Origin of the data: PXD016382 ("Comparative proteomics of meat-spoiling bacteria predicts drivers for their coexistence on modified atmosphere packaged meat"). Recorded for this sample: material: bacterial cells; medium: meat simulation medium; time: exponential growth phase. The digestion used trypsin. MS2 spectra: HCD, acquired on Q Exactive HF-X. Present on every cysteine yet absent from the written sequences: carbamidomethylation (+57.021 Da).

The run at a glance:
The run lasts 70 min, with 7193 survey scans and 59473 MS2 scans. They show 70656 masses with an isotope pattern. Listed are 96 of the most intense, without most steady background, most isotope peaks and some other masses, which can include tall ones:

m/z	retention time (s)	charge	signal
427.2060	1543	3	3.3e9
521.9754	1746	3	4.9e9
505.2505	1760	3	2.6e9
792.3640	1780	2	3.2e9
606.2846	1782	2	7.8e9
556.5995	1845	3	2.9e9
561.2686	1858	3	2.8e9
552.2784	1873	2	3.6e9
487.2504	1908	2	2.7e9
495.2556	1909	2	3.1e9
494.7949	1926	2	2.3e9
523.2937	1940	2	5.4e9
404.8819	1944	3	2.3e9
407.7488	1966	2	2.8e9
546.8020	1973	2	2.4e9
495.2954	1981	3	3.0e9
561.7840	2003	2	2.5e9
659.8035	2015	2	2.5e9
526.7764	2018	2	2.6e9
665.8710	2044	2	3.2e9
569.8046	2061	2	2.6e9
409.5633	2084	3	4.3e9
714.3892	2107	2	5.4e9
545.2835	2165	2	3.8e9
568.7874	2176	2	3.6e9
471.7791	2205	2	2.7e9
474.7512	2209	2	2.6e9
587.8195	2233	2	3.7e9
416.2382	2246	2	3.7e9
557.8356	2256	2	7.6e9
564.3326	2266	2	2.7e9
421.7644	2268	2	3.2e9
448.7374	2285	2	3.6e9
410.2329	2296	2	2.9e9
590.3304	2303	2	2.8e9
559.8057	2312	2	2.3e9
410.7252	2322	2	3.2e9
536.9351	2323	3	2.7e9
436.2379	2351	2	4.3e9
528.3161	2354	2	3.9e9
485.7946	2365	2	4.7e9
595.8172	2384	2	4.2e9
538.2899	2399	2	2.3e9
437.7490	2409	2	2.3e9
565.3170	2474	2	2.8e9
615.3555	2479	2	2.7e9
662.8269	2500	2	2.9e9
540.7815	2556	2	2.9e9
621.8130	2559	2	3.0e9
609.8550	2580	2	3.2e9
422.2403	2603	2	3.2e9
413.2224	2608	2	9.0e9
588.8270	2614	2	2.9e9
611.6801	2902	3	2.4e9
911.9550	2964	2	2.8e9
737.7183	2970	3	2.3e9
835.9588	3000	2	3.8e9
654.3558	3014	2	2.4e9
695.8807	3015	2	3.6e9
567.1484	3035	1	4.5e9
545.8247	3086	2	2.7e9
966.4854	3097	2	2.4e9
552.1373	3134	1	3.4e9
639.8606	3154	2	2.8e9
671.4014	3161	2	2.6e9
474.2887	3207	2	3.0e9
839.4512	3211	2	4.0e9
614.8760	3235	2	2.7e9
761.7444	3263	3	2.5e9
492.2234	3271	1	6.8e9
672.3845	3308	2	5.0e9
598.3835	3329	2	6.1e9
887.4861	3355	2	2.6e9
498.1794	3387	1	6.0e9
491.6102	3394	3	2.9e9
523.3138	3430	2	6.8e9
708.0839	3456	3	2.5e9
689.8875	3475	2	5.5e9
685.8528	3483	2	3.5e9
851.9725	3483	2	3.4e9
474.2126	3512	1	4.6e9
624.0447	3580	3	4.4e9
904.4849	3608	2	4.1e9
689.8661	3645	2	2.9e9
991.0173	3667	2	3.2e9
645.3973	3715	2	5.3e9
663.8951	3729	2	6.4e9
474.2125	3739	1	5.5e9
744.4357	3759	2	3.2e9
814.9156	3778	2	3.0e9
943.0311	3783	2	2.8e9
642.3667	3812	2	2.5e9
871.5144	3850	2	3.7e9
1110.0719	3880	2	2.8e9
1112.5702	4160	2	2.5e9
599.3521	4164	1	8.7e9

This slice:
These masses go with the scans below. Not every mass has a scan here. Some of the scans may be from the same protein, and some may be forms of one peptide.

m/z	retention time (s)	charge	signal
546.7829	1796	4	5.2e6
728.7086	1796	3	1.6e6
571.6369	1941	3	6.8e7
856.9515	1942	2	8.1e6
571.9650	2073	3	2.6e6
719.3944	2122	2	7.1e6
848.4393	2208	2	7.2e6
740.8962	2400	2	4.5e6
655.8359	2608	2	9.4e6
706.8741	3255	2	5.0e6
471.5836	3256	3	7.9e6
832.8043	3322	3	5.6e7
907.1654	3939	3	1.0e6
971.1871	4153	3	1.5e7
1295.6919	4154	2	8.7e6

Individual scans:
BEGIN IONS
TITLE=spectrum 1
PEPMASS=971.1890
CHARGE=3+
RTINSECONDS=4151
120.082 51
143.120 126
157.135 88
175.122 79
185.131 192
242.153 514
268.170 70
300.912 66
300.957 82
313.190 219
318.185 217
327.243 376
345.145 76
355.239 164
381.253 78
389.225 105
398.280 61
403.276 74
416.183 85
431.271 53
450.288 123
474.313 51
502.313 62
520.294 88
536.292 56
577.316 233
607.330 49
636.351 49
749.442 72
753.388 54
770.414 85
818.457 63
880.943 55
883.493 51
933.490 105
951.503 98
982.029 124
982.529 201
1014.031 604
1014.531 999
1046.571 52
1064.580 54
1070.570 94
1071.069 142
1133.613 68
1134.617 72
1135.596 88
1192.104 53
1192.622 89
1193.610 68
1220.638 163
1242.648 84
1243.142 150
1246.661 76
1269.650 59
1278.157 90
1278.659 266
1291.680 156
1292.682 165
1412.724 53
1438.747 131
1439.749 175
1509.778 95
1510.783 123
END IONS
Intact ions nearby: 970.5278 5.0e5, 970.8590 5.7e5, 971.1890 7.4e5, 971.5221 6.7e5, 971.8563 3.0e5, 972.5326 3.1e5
Assigned peaks:
| m/z | ion |
|---|---|
| 175.122 | y1 |
| 450.288 | y3 |
| 636.351 | y5 |
| 749.442 | y6 |
| 951.503 | y8 |
| 1064.580 | y9 |
| 1412.724 | y13 |
| 1014.031 | y19²⁺ |
| 1070.570 | y20²⁺ |
| 1192.104 | y22²⁺ |
| 1242.648 | y23²⁺ |
| 1278.157 | y24²⁺ |
| 185.131 | b2 |
| 242.153 | b3 |
| 355.239 | b4 |
| 770.414 | b8 |
| 883.493 | b9 |
| 933.490 | y8-H2O |
| 1046.571 | y9-H2O |
| 982.029 | y19-CH4SO²⁺ |
| 1269.650 | y24-NH3²⁺ |
| 753.388 | b8-NH3 |
| 157.135 | a2 |
| 327.243 | a4 |
| 268.170 | internal IPG |
| 313.190 | internal AGIA |
| 318.185 | internal GFI |
| 345.145 | internal TNE |
| 381.253 | internal IPGI |
| 416.183 | internal ATNE |
| 120.082 | imm F |
| 982.529 | y19-CH4SO²⁺ 13C |
| 1014.531 | y19²⁺ 13C |
| 1071.069 | y20²⁺ 13C |
| 1243.142 | y23²⁺ 13C |
| 1278.659 | y24²⁺ 13C |
Putative IDs:
* IAGIATNEIPGILSM(+15.99)SGGFISDIADKFR via the M+2 peak | fairly confident, 85%
* IAGIATNEIP(+15.99)GILSMSGGFISDIADKFR via the M+2 peak | doubtful, 15%
The site of the modification is ambiguous.
From: Stress response regulator gls24 homolog (CKN69_00100, A0A7Z8G6Y4)

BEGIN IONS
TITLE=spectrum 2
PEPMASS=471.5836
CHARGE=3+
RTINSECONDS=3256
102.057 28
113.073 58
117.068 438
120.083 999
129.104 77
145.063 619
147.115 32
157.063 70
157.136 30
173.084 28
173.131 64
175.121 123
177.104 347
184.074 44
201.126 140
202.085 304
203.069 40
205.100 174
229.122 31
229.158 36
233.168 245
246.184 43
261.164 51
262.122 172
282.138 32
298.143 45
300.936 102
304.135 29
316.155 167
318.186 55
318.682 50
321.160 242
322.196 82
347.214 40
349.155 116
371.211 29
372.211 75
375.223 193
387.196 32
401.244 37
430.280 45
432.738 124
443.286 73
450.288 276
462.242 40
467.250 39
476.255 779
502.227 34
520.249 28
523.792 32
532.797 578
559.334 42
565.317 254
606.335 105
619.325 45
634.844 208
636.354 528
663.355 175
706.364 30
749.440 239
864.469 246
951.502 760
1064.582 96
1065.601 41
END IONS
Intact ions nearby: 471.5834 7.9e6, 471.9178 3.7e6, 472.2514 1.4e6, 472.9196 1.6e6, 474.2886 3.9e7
Assigned peaks:
| m/z | ion |
|---|---|
| 175.121 | y1 |
| 322.196 | y2 |
| 450.288 | y3 |
| 565.317 | y4 |
| 636.354 | y5 |
| 318.682 | y5²⁺ |
| 749.440 | y6 |
| 375.223 | y6²⁺ |
| 864.469 | y7 |
| 432.738 | y7²⁺ |
| 951.502 | y8 |
| 476.255 | y8²⁺ |
| 1064.582 | y9 |
| 532.797 | y9²⁺ |
| 606.335 | y10²⁺ |
| 634.844 | y11²⁺ |
| 663.355 | y12²⁺ |
| 145.063 | b2 |
| 202.085 | b3 |
| 349.155 | b4 |
| 462.242 | b5 |
| 619.325 | y5-NH3 |
| 467.250 | y8-H2O²⁺ |
| 523.792 | y9-H2O²⁺ |
| 184.074 | b3-H2O |
| 117.068 | a2 |
| 321.160 | a4 |
| 173.131 | internal IS-CO |
| 177.104 | internal GF-CO |
| 201.126 | internal IS |
| 203.069 | internal SD |
| 205.100 | internal GF |
| 229.122 | internal DI |
| 233.168 | internal FI-CO |
| 261.164 | internal FI |
| 262.122 | internal GGF |
| 298.143 | internal ISD-H2O |
| 316.155 | internal ISD |
| 318.186 | internal GFI |
| 120.083 | imm F |
Putative IDs:
* SGGFISDIADKFR | confident, 99%
From: Stress response regulator gls24 homolog (CKN69_00100, A0A7Z8G6Y4)

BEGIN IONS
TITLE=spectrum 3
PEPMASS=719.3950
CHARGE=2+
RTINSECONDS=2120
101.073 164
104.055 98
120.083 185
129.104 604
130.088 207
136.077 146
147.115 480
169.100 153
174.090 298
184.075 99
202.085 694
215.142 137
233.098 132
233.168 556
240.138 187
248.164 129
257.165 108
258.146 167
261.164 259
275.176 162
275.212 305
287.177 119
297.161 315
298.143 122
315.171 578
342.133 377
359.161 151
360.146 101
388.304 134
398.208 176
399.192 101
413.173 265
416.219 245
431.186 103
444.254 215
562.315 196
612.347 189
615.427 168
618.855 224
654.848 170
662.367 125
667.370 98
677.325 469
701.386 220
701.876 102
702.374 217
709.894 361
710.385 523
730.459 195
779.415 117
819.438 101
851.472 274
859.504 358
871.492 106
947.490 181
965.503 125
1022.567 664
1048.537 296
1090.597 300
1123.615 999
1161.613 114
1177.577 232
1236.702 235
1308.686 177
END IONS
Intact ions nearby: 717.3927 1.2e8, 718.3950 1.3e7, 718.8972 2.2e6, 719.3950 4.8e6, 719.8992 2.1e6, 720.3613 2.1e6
Assigned peaks:
| m/z | ion |
|---|---|
| 147.115 | y1 |
| 275.212 | y2 |
| 615.427 | y5 |
| 730.459 | y6 |
| 859.504 | y7 |
| 1022.567 | y8 |
| 1123.615 | y9 |
| 562.315 | y9²⁺ |
| 1236.702 | y10 |
| 618.855 | y10²⁺ |
| 662.367 | y11²⁺ |
| 202.085 | b2 |
| 315.171 | b3 |
| 416.219 | b4 |
| 129.104 | y1-H2O |
| 130.088 | y1-NH3 |
| 184.075 | b2-H2O |
| 297.161 | b3-H2O |
| 298.143 | b3-NH3 |
| 398.208 | b4-H2O |
| 399.192 | b4-NH3 |
| 174.090 | a2 |
| 287.177 | a3 |
| 710.385 | p-H2O²⁺ |
| 215.142 | internal LT |
| 101.073 | imm Q |
| 136.077 | imm Y |
Putative IDs:
* NSLTYEDQVIKK | confident, 99%
From: Stress response regulator gls24 homolog (CKN69_00100, A0A7Z8G6Y4)

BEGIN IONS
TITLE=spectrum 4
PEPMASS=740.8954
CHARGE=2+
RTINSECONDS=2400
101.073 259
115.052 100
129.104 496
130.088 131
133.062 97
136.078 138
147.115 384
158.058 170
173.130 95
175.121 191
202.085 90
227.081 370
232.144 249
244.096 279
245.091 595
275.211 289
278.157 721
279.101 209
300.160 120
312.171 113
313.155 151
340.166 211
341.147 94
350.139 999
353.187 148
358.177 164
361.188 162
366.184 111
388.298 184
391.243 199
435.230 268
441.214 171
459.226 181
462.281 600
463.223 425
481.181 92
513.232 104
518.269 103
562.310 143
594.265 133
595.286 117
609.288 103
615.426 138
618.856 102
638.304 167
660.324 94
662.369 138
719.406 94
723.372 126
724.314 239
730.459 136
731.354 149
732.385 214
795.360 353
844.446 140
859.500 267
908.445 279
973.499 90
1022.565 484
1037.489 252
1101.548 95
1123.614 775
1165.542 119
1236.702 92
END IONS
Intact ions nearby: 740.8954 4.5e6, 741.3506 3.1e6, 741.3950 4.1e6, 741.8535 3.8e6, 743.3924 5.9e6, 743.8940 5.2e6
Against scan 3, this peptide measures about 43.00 Da heavier. The peaks in common include that scan's y6, y7, y8, y9, y9²⁺, y10, y10²⁺ and y11²⁺. Shifted by that mass: scan 3's b2 to 245.091, b3 to 358.177, b4 to 459.226.
Assigned peaks:
| m/z | ion |
|---|---|
| 147.115 | y1 |
| 275.211 | y2 |
| 388.298 | y3 |
| 615.426 | y5 |
| 730.459 | y6 |
| 859.500 | y7 |
| 1022.565 | y8 |
| 1123.614 | y9 |
| 562.310 | y9²⁺ |
| 1236.702 | y10 |
| 618.856 | y10²⁺ |
| 662.369 | y11²⁺ |
| 158.058 | b1 |
| 245.091 | b2 |
| 358.177 | b3 |
| 459.226 | b4 |
| 129.104 | y1-H2O |
| 130.088 | y1-NH3 |
| 227.081 | b2-H2O |
| 340.166 | b3-H2O |
| 341.147 | b3-NH3 |
| 441.214 | b4-H2O |
| 732.385 | p-NH3²⁺ |
| 101.073 | imm Q |
| 136.078 | imm Y |
Putative IDs:
* (+43.01)-NSLTYEDQVIKK | fairly confident, 85%
* other | doubtful, 15%
From: Stress response regulator gls24 homolog (CKN69_00100, A0A7Z8G6Y4)

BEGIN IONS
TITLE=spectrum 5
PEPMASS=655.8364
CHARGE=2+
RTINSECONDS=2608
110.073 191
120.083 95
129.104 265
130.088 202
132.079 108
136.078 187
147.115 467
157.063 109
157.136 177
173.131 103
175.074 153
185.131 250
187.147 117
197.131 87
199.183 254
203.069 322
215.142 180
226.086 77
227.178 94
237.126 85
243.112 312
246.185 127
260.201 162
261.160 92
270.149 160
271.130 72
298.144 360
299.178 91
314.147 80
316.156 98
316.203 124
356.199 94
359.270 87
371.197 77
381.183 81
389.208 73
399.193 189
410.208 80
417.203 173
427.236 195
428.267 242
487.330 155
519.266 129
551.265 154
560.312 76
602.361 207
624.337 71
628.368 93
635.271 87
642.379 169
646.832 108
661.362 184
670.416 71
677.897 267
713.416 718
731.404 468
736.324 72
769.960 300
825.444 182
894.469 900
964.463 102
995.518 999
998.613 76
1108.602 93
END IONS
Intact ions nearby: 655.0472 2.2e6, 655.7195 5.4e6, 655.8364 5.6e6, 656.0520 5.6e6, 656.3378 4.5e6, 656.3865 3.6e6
Assigned peaks:
| m/z | ion |
|---|---|
| 147.115 | y1 |
| 260.201 | y2 |
| 359.270 | y3 |
| 487.330 | y4 |
| 602.361 | y5 |
| 731.404 | y6 |
| 894.469 | y7 |
| 995.518 | y8 |
| 1108.602 | y9 |
| 203.069 | b2 |
| 316.156 | b3 |
| 417.203 | b4 |
| 129.104 | y1-H2O |
| 130.088 | y1-NH3 |
| 298.144 | b3-H2O |
| 399.193 | b4-H2O |
| 175.074 | a2 |
| 389.208 | a4 |
| 646.832 | p-H2O²⁺ |
| 187.147 | internal LT-CO |
| 197.131 | internal LT-H2O |
| 215.142 | internal LT |
| 136.078 | imm Y |
Putative IDs:
* N(+0.98)SLTYEDQVIK | confident, 98%
From: Stress response regulator gls24 homolog (CKN69_00100, A0A7Z8G6Y4)

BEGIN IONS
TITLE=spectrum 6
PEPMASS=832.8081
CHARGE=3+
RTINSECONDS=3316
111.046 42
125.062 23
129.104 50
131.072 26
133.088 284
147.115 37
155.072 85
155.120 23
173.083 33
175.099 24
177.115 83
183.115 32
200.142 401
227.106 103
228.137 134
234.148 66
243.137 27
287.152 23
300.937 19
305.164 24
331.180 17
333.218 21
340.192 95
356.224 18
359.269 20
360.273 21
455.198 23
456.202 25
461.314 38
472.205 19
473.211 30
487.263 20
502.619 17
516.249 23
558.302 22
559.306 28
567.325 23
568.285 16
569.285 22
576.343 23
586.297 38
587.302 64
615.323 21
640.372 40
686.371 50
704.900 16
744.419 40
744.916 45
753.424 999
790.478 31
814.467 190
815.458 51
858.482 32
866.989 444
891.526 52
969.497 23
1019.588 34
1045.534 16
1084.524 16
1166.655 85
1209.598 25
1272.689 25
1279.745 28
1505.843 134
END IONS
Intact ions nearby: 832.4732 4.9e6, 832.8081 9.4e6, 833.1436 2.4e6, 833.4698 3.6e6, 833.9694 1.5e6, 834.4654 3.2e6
Assigned peaks:
| m/z | ion |
|---|---|
| 147.115 | y1 |
| 234.148 | y2 |
| 333.218 | y3 |
| 461.314 | y4 |
| 576.343 | y5 |
| 790.478 | y7 |
| 891.526 | y8 |
| 1019.588 | y9 |
| 1166.655 | y10 |
| 1279.745 | y11 |
| 640.372 | y11²⁺ |
| 704.900 | y12²⁺ |
| 1505.843 | y13 |
| 753.424 | y13²⁺ |
| 866.989 | y15²⁺ |
| 129.104 | y1-H2O |
| 744.419 | y13-H2O²⁺ |
| 744.916 | y13-NH3²⁺ |
| 858.482 | y15-NH3²⁺ |
| 558.302 | b5-H2O |
| 615.323 | b6-H2O |
| 200.142 | internal NI-CO |
| 227.106 | internal PE |
| 228.137 | internal NI |
| 243.137 | internal EI |
| 340.192 | internal IPE |
| 487.263 | internal PEIF |
| 559.306 | b5-H2O 13C |
Putative IDs:
* VIAEYGKNIPEIFQTTIDKVSK via the M+3 peak | confident, 99%
From: Stress response regulator gls24 homolog (CKN69_00100, A0A7Z8G6Y4)

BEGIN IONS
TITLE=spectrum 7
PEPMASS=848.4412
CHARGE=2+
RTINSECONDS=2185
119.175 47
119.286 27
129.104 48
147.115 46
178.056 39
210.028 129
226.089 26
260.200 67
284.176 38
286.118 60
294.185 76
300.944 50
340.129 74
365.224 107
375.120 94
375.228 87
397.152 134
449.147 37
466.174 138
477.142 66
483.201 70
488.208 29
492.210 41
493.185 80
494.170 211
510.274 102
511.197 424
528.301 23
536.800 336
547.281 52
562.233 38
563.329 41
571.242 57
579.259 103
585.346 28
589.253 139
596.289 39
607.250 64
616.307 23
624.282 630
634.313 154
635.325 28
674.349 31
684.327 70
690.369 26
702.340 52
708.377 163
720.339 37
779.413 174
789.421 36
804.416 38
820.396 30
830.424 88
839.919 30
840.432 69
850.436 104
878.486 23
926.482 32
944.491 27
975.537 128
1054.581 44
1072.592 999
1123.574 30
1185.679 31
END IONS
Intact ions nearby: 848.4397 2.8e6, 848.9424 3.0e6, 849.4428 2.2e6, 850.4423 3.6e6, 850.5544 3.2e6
Assigned peaks:
| m/z | ion |
|---|---|
| 147.115 | y1 |
| 284.176 | y2 |
| 510.274 | y4 |
| 708.377 | y6 |
| 779.413 | y7 |
| 878.486 | y8 |
| 975.537 | y9 |
| 1072.592 | y10 |
| 536.800 | y10²⁺ |
| 1185.679 | y11 |
| 340.129 | b3 |
| 397.152 | b4 |
| 511.197 | b5 |
| 624.282 | b6 |
| 129.104 | y1-H2O |
| 690.369 | y6-H2O |
| 1054.581 | y10-H2O |
| 493.185 | b5-H2O |
| 494.170 | b5-NH3 |
| 607.250 | b6-NH3 |
| 483.201 | a5 |
| 596.289 | a6 |
| 839.919 | p-NH3²⁺ |
| 286.118 | internal NNG |
| 294.185 | internal PPV |
| 365.224 | internal PPVA |
| 563.329 | internal PPVAPT |
Putative IDs:
* (-17.03)-QNNGNIPPVAPTPEHK | confident, 99%
From: Stress response regulator gls24 homolog (CKN69_00100, A0A7Z8G6Y4)

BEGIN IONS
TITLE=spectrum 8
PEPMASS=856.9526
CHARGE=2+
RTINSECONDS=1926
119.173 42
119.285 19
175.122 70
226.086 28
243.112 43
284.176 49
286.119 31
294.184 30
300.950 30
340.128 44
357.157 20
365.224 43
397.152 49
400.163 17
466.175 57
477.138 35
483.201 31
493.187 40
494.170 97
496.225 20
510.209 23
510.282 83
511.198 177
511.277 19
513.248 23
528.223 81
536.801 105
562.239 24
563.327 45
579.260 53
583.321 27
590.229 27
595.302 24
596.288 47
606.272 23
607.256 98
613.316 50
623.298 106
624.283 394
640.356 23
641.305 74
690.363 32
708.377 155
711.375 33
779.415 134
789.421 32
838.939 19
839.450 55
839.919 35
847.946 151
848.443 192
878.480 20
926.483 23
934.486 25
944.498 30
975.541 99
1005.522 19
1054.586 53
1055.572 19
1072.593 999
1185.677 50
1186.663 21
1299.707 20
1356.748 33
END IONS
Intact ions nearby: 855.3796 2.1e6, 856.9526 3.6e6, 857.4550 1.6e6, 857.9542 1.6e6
Relative to scan 7, this peptide measures about 17.02 Da heavier. Shared peaks include scan 7's y2, y6, y7, y8, y9, y10, y10²⁺ and y11. Moved by the same mass: scan 7's b3 to 357.157, b5 to 528.223, b6 to 641.305.
Assigned peaks:
| m/z | ion |
|---|---|
| 284.176 | y2 |
| 708.377 | y6 |
| 779.415 | y7 |
| 878.480 | y8 |
| 975.541 | y9 |
| 1072.593 | y10 |
| 536.801 | y10²⁺ |
| 1185.677 | y11 |
| 1356.748 | y13 |
| 243.112 | b2 |
| 357.157 | b3 |
| 528.223 | b5 |
| 641.305 | b6 |
| 934.486 | b9 |
| 1005.522 | b10 |
| 690.363 | y6-H2O |
| 1054.586 | y10-H2O |
| 1055.572 | y10-NH3 |
| 226.086 | b2-NH3 |
| 340.128 | b3-NH3 |
| 397.152 | b4-NH3 |
| 510.209 | b5-H2O |
| 511.198 | b5-NH3 |
| 623.298 | b6-H2O |
| 624.283 | b6-NH3 |
| 613.316 | a6 |
| 847.946 | p-H2O²⁺ |
| 848.443 | p-NH3²⁺ |
| 286.119 | internal NNG |
| 294.184 | internal PPV |
| 365.224 | internal PPVA |
| 400.163 | internal NNGN |
| 563.327 | internal PPVAPT |
Putative IDs:
* QNNGNIPPVAPTPEHK | confident, 99%
From: Stress response regulator gls24 homolog (CKN69_00100, A0A7Z8G6Y4)

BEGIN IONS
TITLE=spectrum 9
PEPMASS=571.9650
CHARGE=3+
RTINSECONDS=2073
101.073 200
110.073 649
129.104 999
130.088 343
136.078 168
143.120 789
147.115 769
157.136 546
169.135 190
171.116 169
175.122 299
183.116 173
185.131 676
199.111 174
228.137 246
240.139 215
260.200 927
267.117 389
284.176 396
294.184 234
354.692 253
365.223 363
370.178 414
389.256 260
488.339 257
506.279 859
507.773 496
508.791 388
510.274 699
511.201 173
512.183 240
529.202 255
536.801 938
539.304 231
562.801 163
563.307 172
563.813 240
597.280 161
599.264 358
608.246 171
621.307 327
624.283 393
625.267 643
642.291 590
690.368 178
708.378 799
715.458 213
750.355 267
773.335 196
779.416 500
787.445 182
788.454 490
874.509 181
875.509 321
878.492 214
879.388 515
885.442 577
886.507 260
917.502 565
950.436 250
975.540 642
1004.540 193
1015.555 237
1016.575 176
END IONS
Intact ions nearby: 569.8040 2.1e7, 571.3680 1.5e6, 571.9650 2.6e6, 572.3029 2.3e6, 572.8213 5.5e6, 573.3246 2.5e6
Relative to scan 8, the neutral mass is about 0.98 Da heavier. Recurring here: that scan's y2, y6, y7, y8, y9 and y10²⁺. Shifted by that mass: that scan's b5 to 529.202, b6 to 642.291.
Assigned peaks:
| m/z | ion |
|---|---|
| 147.115 | y1 |
| 284.176 | y2 |
| 510.274 | y4 |
| 708.378 | y6 |
| 354.692 | y6²⁺ |
| 779.416 | y7 |
| 878.492 | y8 |
| 975.540 | y9 |
| 536.801 | y10²⁺ |
| 529.202 | b5 |
| 642.291 | b6 |
| 129.104 | y1-H2O |
| 130.088 | y1-NH3 |
| 690.368 | y6-H2O |
| 511.201 | b5-H2O |
| 512.183 | b5-NH3 |
| 624.283 | b6-H2O |
| 625.267 | b6-NH3 |
| 101.073 | a1 |
| 294.184 | internal PPV |
| 365.223 | internal PPVA |
| 110.073 | imm H |
Putative IDs:
* QNN(+0.98)GNIPPVAPTPEHK | leaning, 75%
* QN(+0.98)NGNIPPVAPTPEHK | doubtful, 10%
* QNNGN(+0.98)IPPVAPTPEHK | doubtful, 10%
The site of the modification is ambiguous.
From: Stress response regulator gls24 homolog (CKN69_00100, A0A7Z8G6Y4)

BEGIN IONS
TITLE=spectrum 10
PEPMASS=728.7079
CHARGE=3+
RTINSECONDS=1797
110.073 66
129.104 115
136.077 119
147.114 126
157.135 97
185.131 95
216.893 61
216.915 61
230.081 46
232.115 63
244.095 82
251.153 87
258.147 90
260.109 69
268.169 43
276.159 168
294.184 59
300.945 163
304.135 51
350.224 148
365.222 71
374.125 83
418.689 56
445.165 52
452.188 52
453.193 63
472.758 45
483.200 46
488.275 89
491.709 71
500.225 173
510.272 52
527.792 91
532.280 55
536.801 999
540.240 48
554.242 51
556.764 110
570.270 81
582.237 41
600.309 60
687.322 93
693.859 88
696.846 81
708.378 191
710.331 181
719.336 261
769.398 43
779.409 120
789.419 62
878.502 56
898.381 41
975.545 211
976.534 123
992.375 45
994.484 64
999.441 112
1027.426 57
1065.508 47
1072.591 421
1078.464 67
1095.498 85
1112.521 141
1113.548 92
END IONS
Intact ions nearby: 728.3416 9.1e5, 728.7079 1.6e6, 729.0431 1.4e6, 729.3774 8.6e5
Relative to scan 8, this peptide measures about 471.21 Da heavier. Recurring here: scan 8's y6, y7, y9, y10 and y10²⁺. Moved by the same mass: that scan's b5 to 999.441 (b9 here), b6 to 1112.521 (b10 here).
Assigned peaks:
| m/z | ion |
|---|---|
| 147.114 | y1 |
| 510.272 | y4 |
| 708.378 | y6 |
| 779.409 | y7 |
| 878.502 | y8 |
| 975.545 | y9 |
| 488.275 | y9²⁺ |
| 1072.591 | y10 |
| 536.801 | y10²⁺ |
| 230.081 | b2 |
| 999.441 | b9 |
| 500.225 | b9²⁺ |
| 1112.521 | b10 |
| 556.764 | b10²⁺ |
| 129.104 | y1-H2O |
| 527.792 | y10-H2O²⁺ |
| 491.709 | b9-NH3²⁺ |
| 1095.498 | b10-NH3 |
| 268.169 | internal PVA |
| 294.184 | internal PPV |
| 365.222 | internal PPVA |
| 110.073 | imm H |
Putative IDs:
* NDNKQNNGNIPPVAPTPEHK | fairly confident, 90%
From: Stress response regulator gls24 homolog (CKN69_00100, A0A7Z8G6Y4)

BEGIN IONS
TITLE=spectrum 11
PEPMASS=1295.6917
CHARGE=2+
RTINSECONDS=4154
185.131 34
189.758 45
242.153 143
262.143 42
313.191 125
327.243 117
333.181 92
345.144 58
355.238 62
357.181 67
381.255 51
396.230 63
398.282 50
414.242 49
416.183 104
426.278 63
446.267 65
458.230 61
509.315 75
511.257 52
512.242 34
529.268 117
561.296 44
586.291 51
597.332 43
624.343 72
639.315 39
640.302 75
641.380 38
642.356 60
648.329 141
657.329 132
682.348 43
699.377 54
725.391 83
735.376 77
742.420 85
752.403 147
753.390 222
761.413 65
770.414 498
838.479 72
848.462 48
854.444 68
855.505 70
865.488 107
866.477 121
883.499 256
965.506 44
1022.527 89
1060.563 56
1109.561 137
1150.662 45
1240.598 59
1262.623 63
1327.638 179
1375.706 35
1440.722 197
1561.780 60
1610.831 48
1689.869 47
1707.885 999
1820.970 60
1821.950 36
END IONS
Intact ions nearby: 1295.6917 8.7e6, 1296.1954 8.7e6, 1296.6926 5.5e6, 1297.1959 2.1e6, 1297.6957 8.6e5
Assigned peaks:
| m/z | ion |
|---|---|
| 262.143 | y2 |
| 333.181 | y3 |
| 446.267 | y4 |
| 561.296 | y5 |
| 648.329 | y6 |
| 761.413 | y7 |
| 965.506 | y9 |
| 1022.527 | y10 |
| 1109.561 | y11 |
| 1240.598 | y12 |
| 1327.638 | y13 |
| 1440.722 | y14 |
| 1610.831 | y16 |
| 1707.885 | y17 |
| 854.444 | y17²⁺ |
| 1820.970 | y18 |
| 185.131 | b2 |
| 242.153 | b3 |
| 355.238 | b4 |
| 426.278 | b5 |
| 770.414 | b8 |
| 883.499 | b9 |
| 1150.662 | b12 |
| 1689.869 | y17-H2O |
| 509.315 | b6-H2O |
| 624.343 | b7-NH3 |
| 752.403 | b8-H2O |
| 753.390 | b8-NH3 |
| 865.488 | b9-H2O |
| 866.477 | b9-NH3 |
| 327.243 | a4 |
| 398.282 | a5 |
| 742.420 | a8 |
| 855.505 | a9 |
| 313.191 | internal AGIA |
| 345.144 | internal TNE |
| 357.181 | internal NEI |
| 381.255 | internal IPGI |
| 416.183 | internal ATNE |
| 458.230 | internal TNEI |
Putative IDs:
* IAGIATNEIPGILSMSGGFISDIADK | confident, 99%
From: Stress response regulator gls24 homolog (CKN69_00100, A0A7Z8G6Y4)

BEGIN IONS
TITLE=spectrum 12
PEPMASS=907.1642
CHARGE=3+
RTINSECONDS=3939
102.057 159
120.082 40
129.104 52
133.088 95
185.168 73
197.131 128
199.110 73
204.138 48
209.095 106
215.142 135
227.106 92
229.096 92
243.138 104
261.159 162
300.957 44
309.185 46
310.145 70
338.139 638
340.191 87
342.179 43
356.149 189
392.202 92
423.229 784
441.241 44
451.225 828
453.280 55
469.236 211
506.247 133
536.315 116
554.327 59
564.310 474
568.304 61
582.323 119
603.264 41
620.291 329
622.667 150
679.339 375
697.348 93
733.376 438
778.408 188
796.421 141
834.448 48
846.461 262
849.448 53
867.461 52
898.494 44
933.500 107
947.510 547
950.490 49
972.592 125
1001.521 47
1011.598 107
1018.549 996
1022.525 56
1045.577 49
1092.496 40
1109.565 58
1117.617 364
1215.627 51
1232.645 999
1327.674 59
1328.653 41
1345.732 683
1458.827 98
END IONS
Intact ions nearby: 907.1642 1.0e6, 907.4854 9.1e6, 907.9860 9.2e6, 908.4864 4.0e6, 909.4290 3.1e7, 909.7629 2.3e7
Assigned peaks:
| m/z | ion |
|---|---|
| 1022.525 | y10 |
| 1109.565 | y11 |
| 898.494 | b9 |
| 1011.598 | b10 |
| 441.241 | b9-NH3²⁺ |
| 120.082 | imm F |
Putative IDs:
* KIAGIATNEIPGILSMSGGFISDIADK via the M+1 peak | tentative, 50%
* other | tentative, 50%
From: Stress response regulator gls24 homolog (CKN69_00100, A0A7Z8G6Y4), if the peptide is right

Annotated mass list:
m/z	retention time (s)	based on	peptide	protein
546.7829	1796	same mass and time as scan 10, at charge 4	NDNKQNNGNIPPVAPTPEHK	Stress response regulator gls24 homolog (A0A7Z8G6Y4)
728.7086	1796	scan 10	NDNKQNNGNIPPVAPTPEHK	Stress response regulator gls24 homolog (A0A7Z8G6Y4)
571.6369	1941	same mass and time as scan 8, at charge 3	QNNGNIPPVAPTPEHK	Stress response regulator gls24 homolog (A0A7Z8G6Y4)
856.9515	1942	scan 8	QNNGNIPPVAPTPEHK	Stress response regulator gls24 homolog (A0A7Z8G6Y4)
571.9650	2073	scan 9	QNN(+0.98)GNIPPVAPTPEHK (site uncertain)	Stress response regulator gls24 homolog (A0A7Z8G6Y4)
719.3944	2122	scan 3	NSLTYEDQVIKK	Stress response regulator gls24 homolog (A0A7Z8G6Y4)
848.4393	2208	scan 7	(-17.03)-QNNGNIPPVAPTPEHK	Stress response regulator gls24 homolog (A0A7Z8G6Y4)
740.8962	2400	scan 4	(+43.01)-NSLTYEDQVIKK	Stress response regulator gls24 homolog (A0A7Z8G6Y4)
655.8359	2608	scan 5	N(+0.98)SLTYEDQVIK	Stress response regulator gls24 homolog (A0A7Z8G6Y4)
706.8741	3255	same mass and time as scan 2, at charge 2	SGGFISDIADKFR	Stress response regulator gls24 homolog (A0A7Z8G6Y4)
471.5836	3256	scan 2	SGGFISDIADKFR	Stress response regulator gls24 homolog (A0A7Z8G6Y4)
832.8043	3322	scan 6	VIAEYGKNIPEIFQTTIDKVSK via the M+3 peak	Stress response regulator gls24 homolog (A0A7Z8G6Y4)
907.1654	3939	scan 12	KIAGIATNEIPGILSMSGGFISDIADK via the M+1 peak (uncertain)	Stress response regulator gls24 homolog (A0A7Z8G6Y4), if the peptide is right
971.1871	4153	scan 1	IAGIATNEIPGILSM(+15.99)SGGFISDIADKFR via the M+2 peak (site uncertain)	Stress response regulator gls24 homolog (A0A7Z8G6Y4)
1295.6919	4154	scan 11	IAGIATNEIPGILSMSGGFISDIADK	Stress response regulator gls24 homolog (A0A7Z8G6Y4)

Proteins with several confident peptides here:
- Scans 1, 2, 3, 4, 5, 6, 7, 8, 9, 10 and 11: 8 peptides of Stress response regulator gls24 homolog (CKN69_00100, A0A7Z8G6Y4). These scans cover residues 5-64 and 88-109 of its 165 residues. Scan 12 may belong here too.